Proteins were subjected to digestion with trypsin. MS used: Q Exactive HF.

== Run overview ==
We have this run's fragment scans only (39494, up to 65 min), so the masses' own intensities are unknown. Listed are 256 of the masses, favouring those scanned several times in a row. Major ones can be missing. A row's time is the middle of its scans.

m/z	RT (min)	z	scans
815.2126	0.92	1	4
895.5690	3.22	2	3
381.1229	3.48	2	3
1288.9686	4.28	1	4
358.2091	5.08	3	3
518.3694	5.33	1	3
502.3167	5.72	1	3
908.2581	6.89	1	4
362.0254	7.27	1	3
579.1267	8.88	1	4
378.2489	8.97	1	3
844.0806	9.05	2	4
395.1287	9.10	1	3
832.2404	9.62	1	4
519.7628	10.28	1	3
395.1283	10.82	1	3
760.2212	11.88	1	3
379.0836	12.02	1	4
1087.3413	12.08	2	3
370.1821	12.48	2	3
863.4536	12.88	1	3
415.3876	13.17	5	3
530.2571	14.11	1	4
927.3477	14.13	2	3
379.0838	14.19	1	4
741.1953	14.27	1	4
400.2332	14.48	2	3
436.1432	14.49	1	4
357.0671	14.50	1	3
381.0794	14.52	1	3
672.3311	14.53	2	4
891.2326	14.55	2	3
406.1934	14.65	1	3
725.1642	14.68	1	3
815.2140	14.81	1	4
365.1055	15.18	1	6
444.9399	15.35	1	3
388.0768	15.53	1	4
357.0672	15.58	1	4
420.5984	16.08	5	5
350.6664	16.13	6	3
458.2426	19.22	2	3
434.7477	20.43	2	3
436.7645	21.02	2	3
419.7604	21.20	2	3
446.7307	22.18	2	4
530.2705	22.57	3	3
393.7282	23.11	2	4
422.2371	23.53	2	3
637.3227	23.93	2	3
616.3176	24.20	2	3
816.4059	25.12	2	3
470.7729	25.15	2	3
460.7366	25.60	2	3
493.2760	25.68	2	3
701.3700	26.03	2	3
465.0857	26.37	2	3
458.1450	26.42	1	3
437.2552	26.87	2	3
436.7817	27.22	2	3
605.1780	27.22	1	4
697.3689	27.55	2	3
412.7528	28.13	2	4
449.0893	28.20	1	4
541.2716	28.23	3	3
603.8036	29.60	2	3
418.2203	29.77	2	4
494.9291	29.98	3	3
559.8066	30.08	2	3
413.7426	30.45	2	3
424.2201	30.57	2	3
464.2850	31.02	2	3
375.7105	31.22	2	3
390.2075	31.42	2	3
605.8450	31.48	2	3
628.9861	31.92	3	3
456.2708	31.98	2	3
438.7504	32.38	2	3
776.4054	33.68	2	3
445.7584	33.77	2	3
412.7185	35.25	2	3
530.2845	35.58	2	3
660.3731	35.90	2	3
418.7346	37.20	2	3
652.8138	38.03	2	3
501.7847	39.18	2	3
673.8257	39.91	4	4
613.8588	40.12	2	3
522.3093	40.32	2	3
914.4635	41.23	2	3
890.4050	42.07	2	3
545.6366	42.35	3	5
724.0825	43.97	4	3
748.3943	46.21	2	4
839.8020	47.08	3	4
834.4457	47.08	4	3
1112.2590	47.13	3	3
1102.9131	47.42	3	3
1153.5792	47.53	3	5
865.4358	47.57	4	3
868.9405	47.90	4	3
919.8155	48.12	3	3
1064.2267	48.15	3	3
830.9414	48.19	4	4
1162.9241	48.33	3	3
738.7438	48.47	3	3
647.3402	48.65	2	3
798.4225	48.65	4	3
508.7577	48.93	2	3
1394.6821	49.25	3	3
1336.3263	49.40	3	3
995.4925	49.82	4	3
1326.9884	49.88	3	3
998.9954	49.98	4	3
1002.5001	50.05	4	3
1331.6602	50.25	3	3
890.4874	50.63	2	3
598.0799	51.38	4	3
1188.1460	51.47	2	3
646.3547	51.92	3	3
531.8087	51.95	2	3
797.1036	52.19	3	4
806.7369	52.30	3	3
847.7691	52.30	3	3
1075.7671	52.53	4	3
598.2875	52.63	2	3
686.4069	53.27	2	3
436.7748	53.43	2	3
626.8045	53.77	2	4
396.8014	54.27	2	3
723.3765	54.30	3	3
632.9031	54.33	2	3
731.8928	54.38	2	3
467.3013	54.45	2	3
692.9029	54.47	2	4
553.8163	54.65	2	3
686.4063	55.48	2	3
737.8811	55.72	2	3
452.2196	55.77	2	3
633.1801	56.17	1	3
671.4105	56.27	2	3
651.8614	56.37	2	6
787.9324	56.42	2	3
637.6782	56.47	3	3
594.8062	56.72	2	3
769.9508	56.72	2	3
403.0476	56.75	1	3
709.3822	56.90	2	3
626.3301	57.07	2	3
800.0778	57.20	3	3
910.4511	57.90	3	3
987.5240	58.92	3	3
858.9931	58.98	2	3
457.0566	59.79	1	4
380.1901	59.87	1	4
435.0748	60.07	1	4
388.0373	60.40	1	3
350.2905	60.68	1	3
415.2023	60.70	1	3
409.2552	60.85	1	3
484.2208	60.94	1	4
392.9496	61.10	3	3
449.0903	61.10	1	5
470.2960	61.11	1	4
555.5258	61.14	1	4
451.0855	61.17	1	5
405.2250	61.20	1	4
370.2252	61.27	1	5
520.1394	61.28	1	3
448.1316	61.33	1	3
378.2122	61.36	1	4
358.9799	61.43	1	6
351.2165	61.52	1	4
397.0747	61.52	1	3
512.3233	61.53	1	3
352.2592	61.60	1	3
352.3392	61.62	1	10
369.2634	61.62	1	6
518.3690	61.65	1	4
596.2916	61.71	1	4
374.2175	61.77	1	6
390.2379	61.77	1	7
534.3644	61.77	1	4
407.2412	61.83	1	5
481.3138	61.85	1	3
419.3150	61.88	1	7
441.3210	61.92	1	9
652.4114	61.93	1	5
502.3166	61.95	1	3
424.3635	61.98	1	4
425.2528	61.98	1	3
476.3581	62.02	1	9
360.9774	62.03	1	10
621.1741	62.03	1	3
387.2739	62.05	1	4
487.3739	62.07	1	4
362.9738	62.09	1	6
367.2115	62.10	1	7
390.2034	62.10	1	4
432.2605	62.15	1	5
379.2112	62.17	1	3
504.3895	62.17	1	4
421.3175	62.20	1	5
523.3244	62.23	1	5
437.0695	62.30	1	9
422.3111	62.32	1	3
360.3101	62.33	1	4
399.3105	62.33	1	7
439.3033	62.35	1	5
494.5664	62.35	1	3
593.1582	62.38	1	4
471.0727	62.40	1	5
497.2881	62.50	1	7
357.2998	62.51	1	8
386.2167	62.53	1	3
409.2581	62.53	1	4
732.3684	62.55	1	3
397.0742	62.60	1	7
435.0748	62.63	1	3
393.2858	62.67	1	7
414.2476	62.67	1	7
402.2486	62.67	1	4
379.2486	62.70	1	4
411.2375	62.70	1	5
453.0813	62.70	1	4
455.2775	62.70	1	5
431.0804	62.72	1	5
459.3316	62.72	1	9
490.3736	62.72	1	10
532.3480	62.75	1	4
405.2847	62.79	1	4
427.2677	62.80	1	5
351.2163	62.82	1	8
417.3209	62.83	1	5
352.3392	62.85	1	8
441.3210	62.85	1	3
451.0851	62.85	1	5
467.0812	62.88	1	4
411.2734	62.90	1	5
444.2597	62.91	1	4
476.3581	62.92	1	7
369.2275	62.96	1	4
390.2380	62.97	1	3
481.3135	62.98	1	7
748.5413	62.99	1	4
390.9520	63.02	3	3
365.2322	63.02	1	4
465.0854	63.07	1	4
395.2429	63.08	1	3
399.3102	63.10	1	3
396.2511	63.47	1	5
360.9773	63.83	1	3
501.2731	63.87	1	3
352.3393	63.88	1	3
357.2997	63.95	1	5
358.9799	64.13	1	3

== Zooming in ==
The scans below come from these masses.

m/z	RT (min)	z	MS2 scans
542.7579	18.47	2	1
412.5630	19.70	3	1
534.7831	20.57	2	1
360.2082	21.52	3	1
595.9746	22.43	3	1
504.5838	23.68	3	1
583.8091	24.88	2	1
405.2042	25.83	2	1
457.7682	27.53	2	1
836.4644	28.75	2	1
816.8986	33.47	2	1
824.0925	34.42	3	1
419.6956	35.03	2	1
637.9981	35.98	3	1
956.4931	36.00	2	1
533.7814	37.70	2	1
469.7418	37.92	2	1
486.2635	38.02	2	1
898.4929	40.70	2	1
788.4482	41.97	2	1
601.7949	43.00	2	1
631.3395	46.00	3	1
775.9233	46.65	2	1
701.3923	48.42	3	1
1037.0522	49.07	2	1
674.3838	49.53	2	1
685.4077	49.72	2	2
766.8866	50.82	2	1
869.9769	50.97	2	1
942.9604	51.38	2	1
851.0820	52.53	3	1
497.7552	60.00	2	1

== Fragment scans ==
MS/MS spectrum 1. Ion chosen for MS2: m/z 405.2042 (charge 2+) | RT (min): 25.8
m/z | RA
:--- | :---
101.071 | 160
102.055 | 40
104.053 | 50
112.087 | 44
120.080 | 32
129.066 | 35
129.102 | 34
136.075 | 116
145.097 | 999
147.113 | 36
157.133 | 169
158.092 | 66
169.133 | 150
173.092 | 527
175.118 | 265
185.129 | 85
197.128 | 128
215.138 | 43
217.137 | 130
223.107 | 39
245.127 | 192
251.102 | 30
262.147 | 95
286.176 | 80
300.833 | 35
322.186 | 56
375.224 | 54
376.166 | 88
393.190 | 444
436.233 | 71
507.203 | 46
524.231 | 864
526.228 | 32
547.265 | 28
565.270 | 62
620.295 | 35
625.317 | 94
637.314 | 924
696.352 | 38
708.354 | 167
Annotation: 145.10: a2 | 637.31: y5 | 524.23: y4 | 173.09: b2 | 393.19: y3 | 175.12: y1 | 245.13: y2-NH3 | 157.13: int(AL-CO) | 708.35: y6 | 262.15: y2 | 376.17: y3-NH3 | 185.13: int(AL) | 286.18: b3 | 158.09: y1-NH3 | 104.05: immonium M | 507.20: y4-NH3 | 112.09: immonium R-NH3
Peptide matches:
1) TALMMSR - 99%

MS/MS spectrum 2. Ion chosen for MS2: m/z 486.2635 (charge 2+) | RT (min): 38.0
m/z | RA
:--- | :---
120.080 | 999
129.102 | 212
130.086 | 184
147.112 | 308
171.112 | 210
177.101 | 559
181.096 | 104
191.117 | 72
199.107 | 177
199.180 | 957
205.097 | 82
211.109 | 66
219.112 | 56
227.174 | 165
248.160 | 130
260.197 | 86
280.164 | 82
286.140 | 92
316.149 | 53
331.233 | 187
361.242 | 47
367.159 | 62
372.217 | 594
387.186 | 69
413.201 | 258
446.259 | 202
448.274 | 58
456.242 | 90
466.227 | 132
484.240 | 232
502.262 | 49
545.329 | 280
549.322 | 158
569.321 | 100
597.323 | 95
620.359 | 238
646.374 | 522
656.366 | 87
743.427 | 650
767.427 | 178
Annotation: 120.08: immonium F | 177.10: a2 | 147.11: y1 | 620.36: y6 | 129.10: y1-H2O | 130.09: y1-NH3 | 767.43: y7 | 549.32: y5 | 248.16: y2 | 205.10: b2 | 448.27: y4 | 361.24: y3
Peptide matches:
1) GFFATSITK - 99%

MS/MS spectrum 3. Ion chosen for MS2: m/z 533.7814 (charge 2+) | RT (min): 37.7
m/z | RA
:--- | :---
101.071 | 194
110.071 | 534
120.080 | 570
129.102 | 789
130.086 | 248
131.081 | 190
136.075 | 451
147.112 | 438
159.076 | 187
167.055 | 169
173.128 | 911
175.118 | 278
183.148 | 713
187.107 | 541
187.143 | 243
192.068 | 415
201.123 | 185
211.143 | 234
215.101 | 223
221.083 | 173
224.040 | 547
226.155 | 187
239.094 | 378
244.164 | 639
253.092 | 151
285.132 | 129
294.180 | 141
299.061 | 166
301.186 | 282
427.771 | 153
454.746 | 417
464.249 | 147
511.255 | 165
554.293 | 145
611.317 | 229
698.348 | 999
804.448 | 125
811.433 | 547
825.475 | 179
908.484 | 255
Annotation: 698.35: y6 | 173.13: int(LS-CO) | 129.10: y1-H2O | 183.15: int(PL-CO) | 244.16: y2 | 120.08: immonium F | 811.43: y7 | 136.08: immonium Y | 147.11: y1 | 454.75: y8(2+) | 301.19: y3 | 908.48: y8 | 130.09: y1-NH3 | 211.14: int(PL) | 611.32: y5 | 131.08: a2 | 159.08: b2 | 226.16: y2-H2O | 201.12: int(LS) | 511.26: int(LSFY) | 464.25: y4
Peptide matches:
1) ASPLSFYGPK - 99%

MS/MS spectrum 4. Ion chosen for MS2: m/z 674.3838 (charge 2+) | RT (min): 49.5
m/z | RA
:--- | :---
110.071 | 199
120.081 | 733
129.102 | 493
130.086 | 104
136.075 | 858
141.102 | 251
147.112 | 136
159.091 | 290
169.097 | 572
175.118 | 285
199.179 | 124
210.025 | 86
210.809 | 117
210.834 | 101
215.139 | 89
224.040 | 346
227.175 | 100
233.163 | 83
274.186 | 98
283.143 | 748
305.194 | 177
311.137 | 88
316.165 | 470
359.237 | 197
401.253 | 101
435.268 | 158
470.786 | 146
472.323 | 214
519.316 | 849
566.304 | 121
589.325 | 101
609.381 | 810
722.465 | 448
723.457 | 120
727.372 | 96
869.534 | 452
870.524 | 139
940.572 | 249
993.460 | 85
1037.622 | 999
Annotation: 1037.62: y9 | 136.08: immonium Y | 519.32: y9(2+) | 609.38: y5 | 283.14: a2 | 120.08: immonium F | 169.10: int(PA) | 316.17: int(PAF) | 869.53: y7 | 722.47: y6 | 175.12: y1 | 141.10: int(PA-CO) | 940.57: y8 | 472.32: y4 | 110.07: immonium H | 359.24: y3 | 305.19: y5(2+) | 435.27: y7(2+) | 470.79: y8(2+) | 199.18: int(IL-CO) | 566.30: int(PAFIH) | 227.18: int(IL) | 311.14: b2
Peptide matches:
1) FYPAFIHILAR - 99%

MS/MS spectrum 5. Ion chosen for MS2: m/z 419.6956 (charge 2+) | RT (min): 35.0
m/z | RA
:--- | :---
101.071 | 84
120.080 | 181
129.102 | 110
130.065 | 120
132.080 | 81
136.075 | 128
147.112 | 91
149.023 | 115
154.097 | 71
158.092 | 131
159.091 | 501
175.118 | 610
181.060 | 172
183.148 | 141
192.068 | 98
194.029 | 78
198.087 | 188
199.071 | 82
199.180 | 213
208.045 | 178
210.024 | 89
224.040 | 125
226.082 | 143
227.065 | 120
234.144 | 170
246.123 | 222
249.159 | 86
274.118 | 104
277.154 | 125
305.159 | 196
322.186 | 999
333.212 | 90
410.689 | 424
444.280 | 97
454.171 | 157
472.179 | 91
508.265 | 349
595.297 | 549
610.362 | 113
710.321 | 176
Annotation: 595.30: y5 | 410.69: p-H2O(2+) | 508.27: y4 | 246.12: y4-NH3(2+) | 710.32: y6 | 226.08: b2-H2O | 227.07: b2-NH3 | 129.10: y1-H2O | 147.11: y1 | 101.07: a1
Peptide matches:
1) QDSVMMK - 70%

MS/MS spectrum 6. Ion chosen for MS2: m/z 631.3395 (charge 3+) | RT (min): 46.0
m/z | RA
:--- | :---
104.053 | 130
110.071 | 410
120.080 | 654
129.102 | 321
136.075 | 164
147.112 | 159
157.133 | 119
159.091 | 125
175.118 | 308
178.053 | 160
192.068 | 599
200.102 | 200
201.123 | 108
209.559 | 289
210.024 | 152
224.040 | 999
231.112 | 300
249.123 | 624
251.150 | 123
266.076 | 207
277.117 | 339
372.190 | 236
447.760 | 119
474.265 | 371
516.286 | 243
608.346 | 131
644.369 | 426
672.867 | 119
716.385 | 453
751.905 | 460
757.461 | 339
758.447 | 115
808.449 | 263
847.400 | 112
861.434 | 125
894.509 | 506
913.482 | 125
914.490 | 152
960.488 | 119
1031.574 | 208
Annotation: 120.08: immonium F | 249.12: a2 | 894.51: y8 | 751.91: y14(2+) | 716.39: y13(2+) | 644.37: y6 | 110.07: immonium H | 474.27: y4 | 277.12: b2 | 757.46: y7 | 175.12: y1 | 808.45: y15(2+) | 516.29: y9(2+) | 372.19: b3-H2O | 1031.57: y9 | 608.35: y11(2+) | 861.43: b8 | 251.15: int(LH) | 672.87: y12(2+) | 447.76: y8(2+)
Peptide matches:
1) EFLASEALHHLGIPTTR - 99%

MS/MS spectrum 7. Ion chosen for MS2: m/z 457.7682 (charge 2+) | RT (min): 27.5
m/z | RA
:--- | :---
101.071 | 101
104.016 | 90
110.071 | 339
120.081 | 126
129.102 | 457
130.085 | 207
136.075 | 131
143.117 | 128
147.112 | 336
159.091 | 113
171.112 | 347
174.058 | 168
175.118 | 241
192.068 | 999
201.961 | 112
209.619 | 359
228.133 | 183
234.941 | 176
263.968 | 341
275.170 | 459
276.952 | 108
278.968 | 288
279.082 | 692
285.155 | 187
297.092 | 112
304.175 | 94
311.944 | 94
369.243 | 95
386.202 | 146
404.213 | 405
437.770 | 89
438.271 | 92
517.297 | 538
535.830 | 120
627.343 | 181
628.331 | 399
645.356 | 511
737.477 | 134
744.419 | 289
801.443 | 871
Annotation: 801.44: y8 | 517.30: y5 | 645.36: y6 | 275.17: y3 | 129.10: y1-H2O | 404.21: y4 | 628.33: y6-NH3 | 171.11: b2 | 147.11: y1 | 744.42: y7 | 130.09: y1-NH3 | 285.16: int(GVQ) | 228.13: int(VQ) | 627.34: y6-H2O | 386.20: y4-H2O | 143.12: a2 | 101.07: immonium Q
Peptide matches:
1) LGVQIEGAK - 99%

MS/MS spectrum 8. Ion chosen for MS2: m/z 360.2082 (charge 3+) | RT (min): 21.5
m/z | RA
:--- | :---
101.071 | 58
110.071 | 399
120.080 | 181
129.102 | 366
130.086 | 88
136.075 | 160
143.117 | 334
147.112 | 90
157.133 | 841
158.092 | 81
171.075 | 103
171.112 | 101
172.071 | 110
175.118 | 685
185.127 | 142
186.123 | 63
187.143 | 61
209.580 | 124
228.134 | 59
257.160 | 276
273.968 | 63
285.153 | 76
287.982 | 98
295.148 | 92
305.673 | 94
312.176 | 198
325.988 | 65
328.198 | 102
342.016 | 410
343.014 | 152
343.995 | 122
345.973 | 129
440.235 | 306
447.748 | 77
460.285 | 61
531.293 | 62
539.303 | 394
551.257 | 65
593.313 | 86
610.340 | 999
Annotation: 610.34: y5 | 157.13: a2 | 175.12: y1 | 110.07: immonium H | 539.30: y4 | 143.12: int(LG-CO) | 440.24: y3 | 312.18: y2 | 185.13: b2 | 172.07: int(GGG) | 171.11: int(LG) | 305.67: y5(2+) | 295.15: y2-NH3 | 593.31: y5-NH3 | 158.09: y1-NH3 | 447.75: y9(2+) | 285.15: int(LGGG) | 228.13: int(VQ) | 101.07: immonium Q
Peptide matches:
1) ALGGGIAVQHR - 99%

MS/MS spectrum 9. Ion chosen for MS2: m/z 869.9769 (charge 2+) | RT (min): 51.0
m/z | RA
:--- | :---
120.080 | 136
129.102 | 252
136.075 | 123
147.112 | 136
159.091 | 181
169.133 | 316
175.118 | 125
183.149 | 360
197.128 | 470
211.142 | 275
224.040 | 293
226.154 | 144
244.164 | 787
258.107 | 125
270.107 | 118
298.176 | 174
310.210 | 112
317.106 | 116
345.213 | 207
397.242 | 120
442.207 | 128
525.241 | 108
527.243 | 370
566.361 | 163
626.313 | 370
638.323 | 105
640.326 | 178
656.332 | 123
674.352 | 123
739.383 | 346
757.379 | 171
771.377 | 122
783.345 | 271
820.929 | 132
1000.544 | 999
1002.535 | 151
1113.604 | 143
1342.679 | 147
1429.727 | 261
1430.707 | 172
Annotation: 1000.54: y9 | 244.16: y2 | 197.13: b2 | 527.24: int(PLSND) | 626.31: b6 | 183.15: int(PL-CO) | 169.13: a2 | 211.14: int(PL) | 1429.73: y13 | 129.10: y1-H2O | 345.21: y3 | 159.09: immonium W | 640.33: int(PLSNDI) | 298.18: int(PLS) | 226.15: y2-H2O | 147.11: y1 | 442.21: int(PSWA) | 397.24: b4 | 317.11: int(SND) | 310.21: b3
Peptide matches:
1) VPLSNDIPSWATLTPK - 90%

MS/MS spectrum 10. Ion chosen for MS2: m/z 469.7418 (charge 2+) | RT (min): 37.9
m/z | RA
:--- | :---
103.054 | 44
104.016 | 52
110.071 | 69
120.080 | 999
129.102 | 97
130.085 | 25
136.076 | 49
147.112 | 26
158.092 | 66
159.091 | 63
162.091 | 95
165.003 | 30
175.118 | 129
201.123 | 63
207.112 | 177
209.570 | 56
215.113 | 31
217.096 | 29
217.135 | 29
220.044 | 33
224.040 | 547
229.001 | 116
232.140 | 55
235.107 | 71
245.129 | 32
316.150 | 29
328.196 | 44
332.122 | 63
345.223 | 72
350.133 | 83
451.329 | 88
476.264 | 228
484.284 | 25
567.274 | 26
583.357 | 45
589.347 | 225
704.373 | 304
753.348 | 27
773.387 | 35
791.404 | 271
Annotation: 120.08: immonium F | 704.37: y6 | 791.40: y7 | 476.26: y4 | 589.35: y5 | 207.11: a2 | 175.12: y1 | 350.13: b3 | 345.22: y3 | 235.11: b2 | 158.09: y1-NH3 | 332.12: b3-H2O | 232.14: y2 | 328.20: y3-NH3 | 245.13: int(IM) | 215.11: y2-NH3 | 316.15: int(SDI) | 217.10: b2-H2O | 217.14: int(IM-CO)
Peptide matches:
1) FSDIMLGR - 99%

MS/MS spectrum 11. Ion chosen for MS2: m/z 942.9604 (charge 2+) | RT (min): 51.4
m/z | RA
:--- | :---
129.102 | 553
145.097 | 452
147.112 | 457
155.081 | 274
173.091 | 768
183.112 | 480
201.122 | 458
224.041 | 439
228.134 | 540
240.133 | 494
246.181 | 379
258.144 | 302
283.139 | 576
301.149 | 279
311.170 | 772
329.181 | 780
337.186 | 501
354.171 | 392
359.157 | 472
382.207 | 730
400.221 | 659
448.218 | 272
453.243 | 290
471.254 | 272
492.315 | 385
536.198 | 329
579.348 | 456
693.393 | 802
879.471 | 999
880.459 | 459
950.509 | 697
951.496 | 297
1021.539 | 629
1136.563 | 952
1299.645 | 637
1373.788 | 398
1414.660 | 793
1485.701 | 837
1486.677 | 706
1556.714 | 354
Annotation: 879.47: y7 | 1136.56: y10 | 1485.70: y13 | 693.39: y6 | 1414.66: y12 | 329.18: b4 | 311.17: b4-H2O | 173.09: int(TA) | 382.21: b5-H2O | 950.51: y8 | 400.22: b5 | 1299.65: y11 | 1021.54: y9 | 129.10: y1-H2O | 228.13: b3 | 240.13: int(GVT-H2O) | 183.11: int(VT-H2O) | 359.16: int(TAAD) | 201.12: int(VT) | 147.11: y1 | 579.35: y5 | 145.10: int(TA-CO) | 492.32: y4 | 246.18: y2 | 1556.71: y14 | 258.14: int(GVT) | 453.24: b6-H2O | 155.08: int(TA-H2O) | 448.22: int(NSFV) | 471.25: b6
Peptide matches:
1) AGVTAADYDAAWNSFVVK - 99%

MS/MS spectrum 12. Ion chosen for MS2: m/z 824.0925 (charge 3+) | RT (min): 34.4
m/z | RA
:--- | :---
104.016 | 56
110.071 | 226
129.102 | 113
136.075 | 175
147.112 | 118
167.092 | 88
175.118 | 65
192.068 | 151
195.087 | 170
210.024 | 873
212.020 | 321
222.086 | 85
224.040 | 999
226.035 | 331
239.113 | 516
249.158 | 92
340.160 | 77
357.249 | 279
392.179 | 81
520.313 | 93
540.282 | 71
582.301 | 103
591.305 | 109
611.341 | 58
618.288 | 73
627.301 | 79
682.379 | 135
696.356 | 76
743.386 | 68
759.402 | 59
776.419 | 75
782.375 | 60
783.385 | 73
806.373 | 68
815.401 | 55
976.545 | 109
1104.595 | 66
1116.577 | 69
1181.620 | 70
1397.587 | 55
Annotation: 239.11: b2 | 357.25: y3 | 110.07: immonium H | 136.08: immonium Y | 147.11: y1 | 129.10: y1-H2O | 976.55: y8 | 520.31: y4 | 627.30: b11(2+) | 340.16: b3 | 696.36: b7 | 776.42: y6 | 618.29: b11-H2O(2+) | 540.28: b5 | 1116.58: y19(2+) | 1104.60: y9 | 782.38: b14-H2O(2+) | 759.40: y6-NH3 | 815.40: b8-H2O
Peptide matches:
1) THTTVVGHYQELQSIQQYPIK - 99%

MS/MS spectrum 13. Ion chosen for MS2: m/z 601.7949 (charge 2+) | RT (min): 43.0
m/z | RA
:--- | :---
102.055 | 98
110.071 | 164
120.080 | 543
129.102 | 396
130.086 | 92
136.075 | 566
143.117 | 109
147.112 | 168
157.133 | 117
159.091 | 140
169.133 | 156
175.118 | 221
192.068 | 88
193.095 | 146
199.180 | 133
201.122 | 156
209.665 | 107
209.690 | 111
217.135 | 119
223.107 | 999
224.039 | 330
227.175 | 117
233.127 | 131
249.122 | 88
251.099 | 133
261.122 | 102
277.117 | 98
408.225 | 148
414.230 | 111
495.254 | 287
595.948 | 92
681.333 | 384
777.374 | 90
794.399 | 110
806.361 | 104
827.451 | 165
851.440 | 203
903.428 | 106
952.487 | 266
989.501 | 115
Annotation: 223.11: a2 | 136.08: immonium Y | 120.08: immonium F | 129.10: y1-H2O | 681.33: y6 | 495.25: y5 | 952.49: y9 | 851.44: y8 | 147.11: y1 | 408.23: y4 | 159.09: immonium W | 251.10: b2 | 130.09: y1-NH3
Peptide matches:
1) SYTGIWSGGFK - 95%

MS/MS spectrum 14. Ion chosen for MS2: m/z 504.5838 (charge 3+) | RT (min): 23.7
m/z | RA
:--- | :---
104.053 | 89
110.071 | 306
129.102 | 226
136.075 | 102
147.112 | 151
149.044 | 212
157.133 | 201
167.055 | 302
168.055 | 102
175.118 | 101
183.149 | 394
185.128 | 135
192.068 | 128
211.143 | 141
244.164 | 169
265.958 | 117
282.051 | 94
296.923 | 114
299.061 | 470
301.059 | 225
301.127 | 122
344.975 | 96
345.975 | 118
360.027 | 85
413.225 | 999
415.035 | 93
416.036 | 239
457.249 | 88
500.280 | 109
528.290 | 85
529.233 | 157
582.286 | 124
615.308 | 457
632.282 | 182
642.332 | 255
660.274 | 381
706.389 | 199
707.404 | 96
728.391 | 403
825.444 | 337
Annotation: 660.27: b6 | 642.33: y6 | 632.28: a6 | 529.23: b5 | 175.12: y1 | 104.05: immonium M | 457.25: y4 | 528.29: y5
Peptide matches:
1) RGEEGMPLNAANPR - 90%

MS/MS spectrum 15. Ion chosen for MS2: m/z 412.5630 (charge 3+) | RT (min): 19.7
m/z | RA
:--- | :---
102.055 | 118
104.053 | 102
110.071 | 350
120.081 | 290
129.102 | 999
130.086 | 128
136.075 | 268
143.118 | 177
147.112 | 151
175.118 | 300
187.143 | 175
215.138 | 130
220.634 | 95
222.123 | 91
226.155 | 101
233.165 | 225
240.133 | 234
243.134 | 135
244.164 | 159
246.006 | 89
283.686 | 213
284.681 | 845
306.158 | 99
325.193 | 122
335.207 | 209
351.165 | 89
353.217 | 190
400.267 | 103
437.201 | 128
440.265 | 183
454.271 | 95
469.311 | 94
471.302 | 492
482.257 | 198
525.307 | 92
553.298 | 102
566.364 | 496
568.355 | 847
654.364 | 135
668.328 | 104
Annotation: 129.10: y1-H2O | 568.36: y5 | 284.68: y5(2+) | 471.30: y4 | 240.13: b2 | 335.21: b3-H2O | 482.26: b4 | 353.22: b3 | 244.16: y2 | 147.11: y1 | 243.13: int(LE) | 215.14: int(LE-CO) | 130.09: y1-NH3 | 102.06: immonium E | 668.33: b6 | 400.27: y3 | 553.30: b5 | 226.16: y2-H2O | 454.27: y4-NH3 | 222.12: b2-H2O
Peptide matches:
1) [Gln->pyro-Glu]-QKLEADPARPK - 99%

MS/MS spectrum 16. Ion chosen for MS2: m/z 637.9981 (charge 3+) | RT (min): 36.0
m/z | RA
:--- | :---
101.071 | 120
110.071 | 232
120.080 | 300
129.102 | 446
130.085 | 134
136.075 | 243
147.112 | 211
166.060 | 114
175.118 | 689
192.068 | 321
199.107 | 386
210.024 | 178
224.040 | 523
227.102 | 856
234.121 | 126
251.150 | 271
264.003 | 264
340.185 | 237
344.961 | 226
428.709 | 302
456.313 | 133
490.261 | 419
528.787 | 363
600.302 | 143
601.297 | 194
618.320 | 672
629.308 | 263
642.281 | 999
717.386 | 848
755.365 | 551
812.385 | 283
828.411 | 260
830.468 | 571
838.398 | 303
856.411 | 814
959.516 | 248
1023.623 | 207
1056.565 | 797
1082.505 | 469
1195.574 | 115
Annotation: 642.28: b6 | 227.10: int(PE) | 717.39: y6 | 856.41: b8 | 1056.57: y9 | 175.12: y1 | 618.32: y5 | 830.47: y7 | 755.37: b7 | 1082.51: b10 | 490.26: y4 | 199.11: int(TP) | 528.79: y9(2+) | 838.40: b8-H2O | 428.71: b8(2+) | 959.52: y8 | 340.19: int(PEI) | 601.30: y5-NH3 | 600.30: y5-H2O | 101.07: immonium Q
Peptide matches:
1) RPGESDITPEIVQTVDR - 99%

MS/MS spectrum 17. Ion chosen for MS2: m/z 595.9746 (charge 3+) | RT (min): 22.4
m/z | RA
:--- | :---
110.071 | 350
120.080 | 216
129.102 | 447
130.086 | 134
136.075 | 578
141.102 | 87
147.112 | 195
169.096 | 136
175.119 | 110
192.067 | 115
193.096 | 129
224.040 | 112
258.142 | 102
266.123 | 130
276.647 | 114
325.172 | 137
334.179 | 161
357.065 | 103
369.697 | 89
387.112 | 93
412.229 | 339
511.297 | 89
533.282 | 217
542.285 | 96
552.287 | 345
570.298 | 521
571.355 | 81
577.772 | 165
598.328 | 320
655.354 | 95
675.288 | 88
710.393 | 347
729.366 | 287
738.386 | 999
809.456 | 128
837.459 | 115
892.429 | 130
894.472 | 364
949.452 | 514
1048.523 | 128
Annotation: 738.39: b8 | 136.08: immonium Y | 570.30: b6 | 949.45: y8 | 129.10: y1-H2O | 894.47: b10 | 110.07: immonium H | 710.39: a8 | 552.29: b6-H2O | 412.23: b4 | 598.33: y5 | 729.37: y6 | 147.11: y1 | 334.18: b7(2+) | 325.17: b7-H2O(2+) | 169.10: int(PA) | 130.09: y1-NH3 | 892.43: y7 | 266.12: int(HQ) | 1048.52: y9 | 809.46: a9 | 837.46: b9 | 276.65: b6-H2O(2+) | 258.14: y2-NH3 | 511.30: y4 | 369.70: b8(2+) | 141.10: int(PA-CO)
Peptide matches:
1) RPASASPAVGYMSVHQK - 99%

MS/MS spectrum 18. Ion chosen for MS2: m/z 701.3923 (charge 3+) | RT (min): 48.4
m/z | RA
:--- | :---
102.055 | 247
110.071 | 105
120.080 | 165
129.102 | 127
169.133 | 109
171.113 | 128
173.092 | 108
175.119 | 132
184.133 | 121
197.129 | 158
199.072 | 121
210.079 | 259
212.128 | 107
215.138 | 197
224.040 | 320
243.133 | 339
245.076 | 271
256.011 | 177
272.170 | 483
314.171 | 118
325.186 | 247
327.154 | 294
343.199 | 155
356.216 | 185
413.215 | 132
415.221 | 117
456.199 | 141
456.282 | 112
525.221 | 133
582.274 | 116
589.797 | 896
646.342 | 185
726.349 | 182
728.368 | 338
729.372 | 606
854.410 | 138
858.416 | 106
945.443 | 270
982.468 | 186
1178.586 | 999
Annotation: 1178.59: y10 | 589.80: y10(2+) | 272.17: y2 | 102.06: immonium E | 325.19: int(PVQ) | 982.47: y8 | 356.22: int(LEL) | 646.34: y11(2+) | 726.35: y6 | 343.20: int(GITA) | 854.41: y7 | 175.12: y1 | 171.11: b2 | 314.17: int(ALE) | 415.22: int(TALE) | 456.28: b5 | 110.07: immonium H
Peptide matches:
1) LGITALELLPVQQHTSEPR - 99%

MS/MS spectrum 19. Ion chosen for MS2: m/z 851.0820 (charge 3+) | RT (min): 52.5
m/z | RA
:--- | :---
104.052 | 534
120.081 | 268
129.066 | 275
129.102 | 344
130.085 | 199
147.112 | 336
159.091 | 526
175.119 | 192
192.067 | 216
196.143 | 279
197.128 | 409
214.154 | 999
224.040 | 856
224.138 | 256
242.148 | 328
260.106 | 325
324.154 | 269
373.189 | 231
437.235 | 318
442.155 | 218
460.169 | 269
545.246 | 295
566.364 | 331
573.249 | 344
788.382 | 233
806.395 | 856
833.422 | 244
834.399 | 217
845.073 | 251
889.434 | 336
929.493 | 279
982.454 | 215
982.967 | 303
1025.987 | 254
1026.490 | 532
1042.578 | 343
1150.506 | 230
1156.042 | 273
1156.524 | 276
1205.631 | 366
Annotation: 214.15: a2 | 104.05: immonium M | 1026.49: y17(2+) M+1 | 159.09: immonium W | 1205.63: y10 | 129.10: y1-H2O | 1042.58: y9 | 889.43: y15(2+) | 147.11: y1 | 242.15: b2 | 929.49: y8 | 224.14: b2-H2O | 1025.99: y17(2+) | 845.07: p-H2O(3+) | 373.19: b3 | 130.09: y1-NH3
Peptide matches:
1) QIMQSWADAEWYLSRPELAEK - 90%

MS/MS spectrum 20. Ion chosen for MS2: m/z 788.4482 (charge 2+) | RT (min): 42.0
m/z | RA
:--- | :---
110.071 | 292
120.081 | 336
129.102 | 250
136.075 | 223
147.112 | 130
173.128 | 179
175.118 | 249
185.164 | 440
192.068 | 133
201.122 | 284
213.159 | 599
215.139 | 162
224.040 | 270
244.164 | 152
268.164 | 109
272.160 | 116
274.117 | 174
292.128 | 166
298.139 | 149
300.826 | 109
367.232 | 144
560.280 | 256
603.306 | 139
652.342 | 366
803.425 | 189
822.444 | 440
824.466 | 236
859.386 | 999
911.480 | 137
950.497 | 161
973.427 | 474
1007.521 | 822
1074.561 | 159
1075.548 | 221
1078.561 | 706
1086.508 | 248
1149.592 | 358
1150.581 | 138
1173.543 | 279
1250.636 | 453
Annotation: 1007.52: y10 | 1078.56: y11 | 213.16: b2 | 1250.64: y13 | 822.44: y8 | 185.16: a2 | 652.34: y6 | 1149.59: y12 | 120.08: immonium F | 175.12: y1 | 215.14: int(IT) | 950.50: y9
Peptide matches:
1) VLITAAGQGIGFTTAR - 99%

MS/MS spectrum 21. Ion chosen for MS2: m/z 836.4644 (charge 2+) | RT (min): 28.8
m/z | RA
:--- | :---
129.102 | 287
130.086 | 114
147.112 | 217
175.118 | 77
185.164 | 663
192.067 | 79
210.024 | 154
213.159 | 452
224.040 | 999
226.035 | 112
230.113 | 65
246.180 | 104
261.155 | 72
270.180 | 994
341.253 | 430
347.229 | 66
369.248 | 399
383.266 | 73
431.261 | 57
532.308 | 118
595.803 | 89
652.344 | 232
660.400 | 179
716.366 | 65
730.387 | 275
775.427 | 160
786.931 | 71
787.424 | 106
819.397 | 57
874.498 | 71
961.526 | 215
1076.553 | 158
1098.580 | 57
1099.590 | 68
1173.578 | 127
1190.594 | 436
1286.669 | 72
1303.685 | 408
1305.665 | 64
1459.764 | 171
Annotation: 270.18: b3 | 185.16: a2 | 213.16: b2 | 1190.59: y11 | 341.25: a4 | 1303.69: y12 | 369.25: b4 | 129.10: y1-H2O | 730.39: y14(2+) | 652.34: y12(2+) | 147.11: y1 | 961.53: y9 | 660.40: y6 | 1459.76: y14 | 775.43: y7 | 1076.55: y10 | 1173.58: y11-NH3 | 532.31: y5 | 130.09: y1-NH3 | 246.18: y2 | 595.80: y11(2+) | 383.27: int(IGVI) | 786.93: y15(2+) | 874.50: y8 | 347.23: y3
Peptide matches:
1) VIGVINDSVDKNATVK - 99%

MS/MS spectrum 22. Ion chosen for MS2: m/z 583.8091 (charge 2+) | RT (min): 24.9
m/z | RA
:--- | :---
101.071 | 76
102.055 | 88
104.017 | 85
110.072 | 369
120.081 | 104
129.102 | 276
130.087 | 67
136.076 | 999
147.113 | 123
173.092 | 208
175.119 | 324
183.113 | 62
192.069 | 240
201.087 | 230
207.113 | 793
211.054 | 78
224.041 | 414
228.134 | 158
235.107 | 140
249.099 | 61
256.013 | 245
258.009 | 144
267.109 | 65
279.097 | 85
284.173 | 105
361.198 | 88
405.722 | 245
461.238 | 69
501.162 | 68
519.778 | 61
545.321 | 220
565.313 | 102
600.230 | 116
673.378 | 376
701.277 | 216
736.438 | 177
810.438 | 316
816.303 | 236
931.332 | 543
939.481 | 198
Annotation: 673.38: y5 | 110.07: immonium H | 175.12: y1 | 810.44: y6 | 405.72: y6(2+) | 545.32: y4 | 939.48: y7 | 228.13: b3 | 102.06: immonium E | 361.20: y2 | 101.07: a2 | 461.24: y7-H2O(2+) | 519.78: y8(2+)
Peptide matches:
1) GAVEHQAIWR - 99%

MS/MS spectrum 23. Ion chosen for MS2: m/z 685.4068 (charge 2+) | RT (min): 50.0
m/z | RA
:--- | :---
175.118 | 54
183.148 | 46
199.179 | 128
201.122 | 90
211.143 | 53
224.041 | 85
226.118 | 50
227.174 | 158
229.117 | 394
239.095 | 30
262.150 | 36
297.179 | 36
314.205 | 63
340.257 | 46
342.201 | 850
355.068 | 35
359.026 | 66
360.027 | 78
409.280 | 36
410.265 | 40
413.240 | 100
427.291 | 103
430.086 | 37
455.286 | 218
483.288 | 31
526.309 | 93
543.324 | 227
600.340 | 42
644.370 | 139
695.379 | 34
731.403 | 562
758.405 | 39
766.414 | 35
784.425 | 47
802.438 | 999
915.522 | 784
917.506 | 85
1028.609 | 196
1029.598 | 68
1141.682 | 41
Annotation: 802.44: y8 | 342.20: b3 | 915.52: y9 | 731.40: y7 | 229.12: b2 | 543.32: y5 | 455.29: b4 | 1028.61: y10 | 227.17: int(LL) | 644.37: y6 | 199.18: int(LL-CO) | 427.29: a4 | 201.12: a2 | 314.21: a3 | 175.12: y1 | 211.14: int(PL) | 784.43: y8-H2O | 340.26: int(LLL) | 183.15: int(PL-CO) | 1141.68: y11 | 262.15: y2
Peptide matches:
1) IDLLLASTPLASR - 99%

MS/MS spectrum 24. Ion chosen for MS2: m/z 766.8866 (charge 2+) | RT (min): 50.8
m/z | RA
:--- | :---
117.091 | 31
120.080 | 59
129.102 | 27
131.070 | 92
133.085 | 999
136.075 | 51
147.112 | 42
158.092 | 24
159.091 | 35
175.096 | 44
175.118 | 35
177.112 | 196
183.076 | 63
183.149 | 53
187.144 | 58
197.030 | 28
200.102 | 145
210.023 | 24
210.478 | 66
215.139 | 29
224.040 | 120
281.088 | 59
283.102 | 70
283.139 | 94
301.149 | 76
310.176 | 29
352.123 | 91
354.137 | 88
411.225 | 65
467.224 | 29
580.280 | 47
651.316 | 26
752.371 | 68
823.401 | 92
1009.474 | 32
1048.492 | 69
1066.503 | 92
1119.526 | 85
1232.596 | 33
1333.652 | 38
Annotation: 200.10: b2 | 283.14: b3-H2O | 1119.53: y9 | 301.15: b3 | 1048.49: y8 | 411.23: y3 | 183.08: b2-NH3 | 120.08: immonium F | 136.08: immonium Y | 147.11: y1 | 1333.65: y11 | 1232.60: y10 | 1009.47: b9 | 310.18: y2 | 129.10: y1-H2O
Peptide matches:
1) AQTIAFDDFITYK - 99%

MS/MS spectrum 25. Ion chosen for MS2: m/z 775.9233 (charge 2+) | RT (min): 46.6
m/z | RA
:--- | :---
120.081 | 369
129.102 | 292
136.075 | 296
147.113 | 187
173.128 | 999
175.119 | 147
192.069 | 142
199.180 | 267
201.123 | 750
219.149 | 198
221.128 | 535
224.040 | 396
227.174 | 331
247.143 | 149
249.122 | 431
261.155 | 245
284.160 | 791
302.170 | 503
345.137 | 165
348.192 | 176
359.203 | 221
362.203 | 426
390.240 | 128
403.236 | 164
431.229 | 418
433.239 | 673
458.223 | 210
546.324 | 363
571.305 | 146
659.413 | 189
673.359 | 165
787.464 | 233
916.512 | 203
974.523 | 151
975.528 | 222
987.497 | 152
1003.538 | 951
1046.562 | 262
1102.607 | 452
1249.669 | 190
Annotation: 173.13: a2 | 1003.54: y9 | 284.16: b3-H2O | 201.12: b2 | 433.24: y4 | 221.13: int(TF-CO) | 302.17: b3 | 1102.61: y10 | 249.12: int(TF) | 362.20: y3 | 431.23: b4-H2O | 120.08: immonium F | 546.32: y5 | 227.17: int(LL) | 129.10: y1-H2O | 199.18: int(LL-CO) | 261.16: y2 | 787.46: y7 | 458.22: int(SEQL) | 916.51: y8 | 219.15: int(FV-CO) | 1249.67: y11 | 659.41: y6 | 147.11: y1 | 348.19: int(TFV) | 345.14: int(SEQ) | 247.14: int(FV)
Peptide matches:
1) SLTFVSEQLLATNK - 99%

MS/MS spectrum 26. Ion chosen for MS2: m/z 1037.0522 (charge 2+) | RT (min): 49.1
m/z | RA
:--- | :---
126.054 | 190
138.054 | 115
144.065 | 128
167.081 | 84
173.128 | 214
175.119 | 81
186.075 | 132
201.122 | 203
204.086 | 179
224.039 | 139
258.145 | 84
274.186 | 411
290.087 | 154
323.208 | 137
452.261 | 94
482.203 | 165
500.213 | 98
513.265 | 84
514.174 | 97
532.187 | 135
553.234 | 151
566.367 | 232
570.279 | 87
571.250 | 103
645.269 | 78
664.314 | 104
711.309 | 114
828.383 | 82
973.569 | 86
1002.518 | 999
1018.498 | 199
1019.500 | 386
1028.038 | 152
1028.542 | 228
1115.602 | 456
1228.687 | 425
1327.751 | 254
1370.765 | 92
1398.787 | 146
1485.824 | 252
Annotation: 1002.52: y9 | 1115.60: y10 | 1228.69: y11 | 274.19: y2 | 1327.75: y12 | 1485.82: y14 | 1028.54: p-NH3(2+) | 1028.04: p-H2O(2+) | 1398.79: y13 | 571.25: b6-NH3 | 500.21: b5-NH3 | 258.15: int(SAV) | 513.27: int(PSASAV) | 828.38: b9-NH3 | 175.12: y1
Peptide matches:
1) QFGPSASAVILPQLTSSDVR - 90%

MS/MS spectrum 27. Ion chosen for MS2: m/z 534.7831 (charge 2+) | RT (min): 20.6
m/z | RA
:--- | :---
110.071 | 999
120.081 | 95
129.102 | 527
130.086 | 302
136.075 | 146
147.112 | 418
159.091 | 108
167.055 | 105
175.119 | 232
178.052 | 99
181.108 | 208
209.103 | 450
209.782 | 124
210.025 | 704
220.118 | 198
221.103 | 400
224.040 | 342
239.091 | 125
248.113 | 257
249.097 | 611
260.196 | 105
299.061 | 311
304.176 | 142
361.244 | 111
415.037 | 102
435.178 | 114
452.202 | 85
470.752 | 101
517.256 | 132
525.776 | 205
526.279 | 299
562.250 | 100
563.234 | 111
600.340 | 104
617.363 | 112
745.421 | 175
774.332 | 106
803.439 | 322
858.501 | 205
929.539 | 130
Annotation: 110.07: immonium H | 249.10: b2-NH3 | 129.10: y1-H2O | 147.11: y1 | 803.44: y6 | 130.09: y1-NH3 | 248.11: b2-H2O | 525.78: p-H2O(2+) | 435.18: b3-NH3 | 617.36: y5 | 563.23: b4-NH3 | 361.24: y3 | 159.09: immonium W | 260.20: y2 | 600.34: y5-NH3 | 470.75: y7(2+) | 562.25: b4-H2O | 452.20: b3
Peptide matches:
1) QHWQQTLK - 99%

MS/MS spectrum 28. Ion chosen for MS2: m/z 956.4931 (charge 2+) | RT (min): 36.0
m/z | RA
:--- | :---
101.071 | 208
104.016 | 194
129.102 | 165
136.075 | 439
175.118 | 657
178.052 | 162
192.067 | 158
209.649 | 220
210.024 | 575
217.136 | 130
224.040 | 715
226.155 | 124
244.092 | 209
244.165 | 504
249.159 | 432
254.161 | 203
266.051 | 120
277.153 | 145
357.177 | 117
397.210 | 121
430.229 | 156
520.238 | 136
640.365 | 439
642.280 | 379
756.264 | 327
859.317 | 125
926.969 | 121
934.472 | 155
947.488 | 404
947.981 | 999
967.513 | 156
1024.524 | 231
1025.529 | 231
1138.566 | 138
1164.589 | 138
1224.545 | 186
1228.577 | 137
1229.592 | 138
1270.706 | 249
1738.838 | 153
Annotation: 947.98: p-NH3(2+) | 175.12: y1 | 947.49: p-H2O(2+) | 642.28: b6 | 1270.71: y11 | 101.07: immonium Q | 254.16: b2 | 1738.84: y16-NH3
Peptide matches:
1) RPGESDITPEIVQTVDR - 60%
Probably co-isolated: YLQDYGM[Oxidation]GPETPLGEPK [z=2] - 244.17: y2 | 277.15: b2 | 430.23: y4 | 520.24: b4 | 640.37: y6 | 967.51: y9 | 1024.52: y10

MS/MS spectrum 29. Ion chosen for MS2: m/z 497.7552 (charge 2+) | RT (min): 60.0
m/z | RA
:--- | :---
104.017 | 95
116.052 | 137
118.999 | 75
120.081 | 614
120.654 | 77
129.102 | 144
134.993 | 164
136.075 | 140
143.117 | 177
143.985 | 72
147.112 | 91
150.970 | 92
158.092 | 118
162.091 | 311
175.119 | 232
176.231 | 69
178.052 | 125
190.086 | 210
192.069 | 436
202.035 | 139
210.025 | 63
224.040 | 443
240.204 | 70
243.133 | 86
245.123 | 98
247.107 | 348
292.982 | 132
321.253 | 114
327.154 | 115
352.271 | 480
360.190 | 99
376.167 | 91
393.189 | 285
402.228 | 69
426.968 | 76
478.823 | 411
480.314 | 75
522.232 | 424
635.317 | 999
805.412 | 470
Annotation: 635.32: y5 | 522.23: y4 | 247.11: b2 | 175.12: y1 | 158.09: y1-NH3 | 360.19: b3
Peptide matches:
1) VM[Oxidation]LLMTDR - 50%

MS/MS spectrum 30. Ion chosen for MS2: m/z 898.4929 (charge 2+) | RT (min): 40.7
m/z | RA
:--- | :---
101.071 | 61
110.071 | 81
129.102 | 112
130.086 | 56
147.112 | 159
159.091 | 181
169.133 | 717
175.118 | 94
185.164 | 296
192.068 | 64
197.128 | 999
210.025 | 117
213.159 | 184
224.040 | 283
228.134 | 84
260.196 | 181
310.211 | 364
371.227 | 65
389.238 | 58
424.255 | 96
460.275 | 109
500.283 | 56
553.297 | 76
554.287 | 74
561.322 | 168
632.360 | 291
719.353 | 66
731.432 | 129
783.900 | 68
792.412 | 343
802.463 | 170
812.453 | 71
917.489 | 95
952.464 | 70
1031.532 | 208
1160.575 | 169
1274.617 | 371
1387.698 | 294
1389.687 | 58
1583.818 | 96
Annotation: 197.13: int(VP) | 169.13: int(VP-CO) | 1274.62: y12 | 310.21: b3 | 792.41: y15(2+) | 185.16: a2 | 1387.70: y13 | 632.36: y6 | 1031.53: y10 | 213.16: b2 | 260.20: y2 | 802.46: y8 | 1160.58: y11 | 561.32: y5 | 147.11: y1 | 731.43: y7 | 129.10: y1-H2O | 460.28: y4 | 1583.82: y15 | 424.26: int(PVIN) | 917.49: y9 | 228.13: int(IN) | 553.30: int(PVINE) | 783.90: y15-NH3(2+) | 371.23: y3-H2O | 389.24: y3 | 130.09: y1-NH3
Peptide matches:
1) IVPVINENDAVATAEIK - 99%

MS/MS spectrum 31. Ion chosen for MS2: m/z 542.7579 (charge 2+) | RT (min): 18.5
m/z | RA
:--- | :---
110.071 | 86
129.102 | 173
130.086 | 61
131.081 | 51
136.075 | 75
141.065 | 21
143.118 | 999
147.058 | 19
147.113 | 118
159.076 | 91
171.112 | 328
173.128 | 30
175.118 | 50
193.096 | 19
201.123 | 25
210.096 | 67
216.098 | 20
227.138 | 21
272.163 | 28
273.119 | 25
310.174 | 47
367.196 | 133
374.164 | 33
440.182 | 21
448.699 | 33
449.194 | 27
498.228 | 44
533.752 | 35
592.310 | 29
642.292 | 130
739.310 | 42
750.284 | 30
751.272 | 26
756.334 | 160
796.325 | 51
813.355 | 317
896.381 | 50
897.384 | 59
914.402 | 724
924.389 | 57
Annotation: nothing assigned
Peptide matches: unknown

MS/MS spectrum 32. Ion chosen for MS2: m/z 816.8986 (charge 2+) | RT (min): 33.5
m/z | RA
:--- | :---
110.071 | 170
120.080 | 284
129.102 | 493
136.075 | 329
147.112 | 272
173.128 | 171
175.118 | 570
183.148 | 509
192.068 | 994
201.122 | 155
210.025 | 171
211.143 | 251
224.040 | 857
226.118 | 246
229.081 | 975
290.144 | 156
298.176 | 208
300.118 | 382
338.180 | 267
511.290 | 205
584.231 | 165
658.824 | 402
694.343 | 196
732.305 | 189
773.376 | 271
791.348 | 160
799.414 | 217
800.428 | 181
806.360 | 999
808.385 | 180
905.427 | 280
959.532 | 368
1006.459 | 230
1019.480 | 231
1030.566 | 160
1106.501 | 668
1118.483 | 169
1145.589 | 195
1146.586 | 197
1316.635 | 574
Annotation: 129.10: y1-H2O | 959.53: y8 | 120.08: immonium F | 147.11: y1 | 1146.59: y10 M+1 | 1145.59: y10 | 808.39: p-NH3(2+) | 1030.57: y9
Peptide matches:
1) EDN[Deamidated]KDAPNVQNFIK - 55%
2) EDNKDAPNVQNFIK selected as M+1 - 25%
A deamidated peptide is hard to tell from a heavier isotope of the unmodified one.

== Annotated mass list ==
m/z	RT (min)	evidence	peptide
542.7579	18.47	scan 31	unknown
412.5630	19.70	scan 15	[Gln->pyro-Glu]-QKLEADPARPK
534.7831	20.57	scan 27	QHWQQTLK
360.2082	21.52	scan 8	ALGGGIAVQHR
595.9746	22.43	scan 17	RPASASPAVGYMSVHQK
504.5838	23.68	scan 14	RGEEGMPLNAANPR
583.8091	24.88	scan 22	GAVEHQAIWR
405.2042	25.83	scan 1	TALMMSR
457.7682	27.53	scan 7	LGVQIEGAK
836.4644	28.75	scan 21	VIGVINDSVDKNATVK
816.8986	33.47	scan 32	EDN[Deamidated]KDAPNVQNFIK (uncertain)
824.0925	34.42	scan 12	THTTVVGHYQELQSIQQYPIK
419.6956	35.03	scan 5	QDSVMMK (uncertain)
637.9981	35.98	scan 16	RPGESDITPEIVQTVDR
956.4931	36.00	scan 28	RPGESDITPEIVQTVDR (uncertain)
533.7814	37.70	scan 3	ASPLSFYGPK
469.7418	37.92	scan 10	FSDIMLGR
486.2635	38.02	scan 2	GFFATSITK
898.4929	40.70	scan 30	IVPVINENDAVATAEIK
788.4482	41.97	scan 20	VLITAAGQGIGFTTAR
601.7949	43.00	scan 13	SYTGIWSGGFK
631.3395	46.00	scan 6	EFLASEALHHLGIPTTR
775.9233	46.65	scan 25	SLTFVSEQLLATNK
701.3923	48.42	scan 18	LGITALELLPVQQHTSEPR
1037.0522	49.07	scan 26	QFGPSASAVILPQLTSSDVR
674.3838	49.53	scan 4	FYPAFIHILAR
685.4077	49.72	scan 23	IDLLLASTPLASR
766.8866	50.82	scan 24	AQTIAFDDFITYK
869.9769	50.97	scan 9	VPLSNDIPSWATLTPK
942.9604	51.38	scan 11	AGVTAADYDAAWNSFVVK
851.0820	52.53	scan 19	QIMQSWADAEWYLSRPELAEK
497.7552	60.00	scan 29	VM[Oxidation]LLMTDR (only a guess)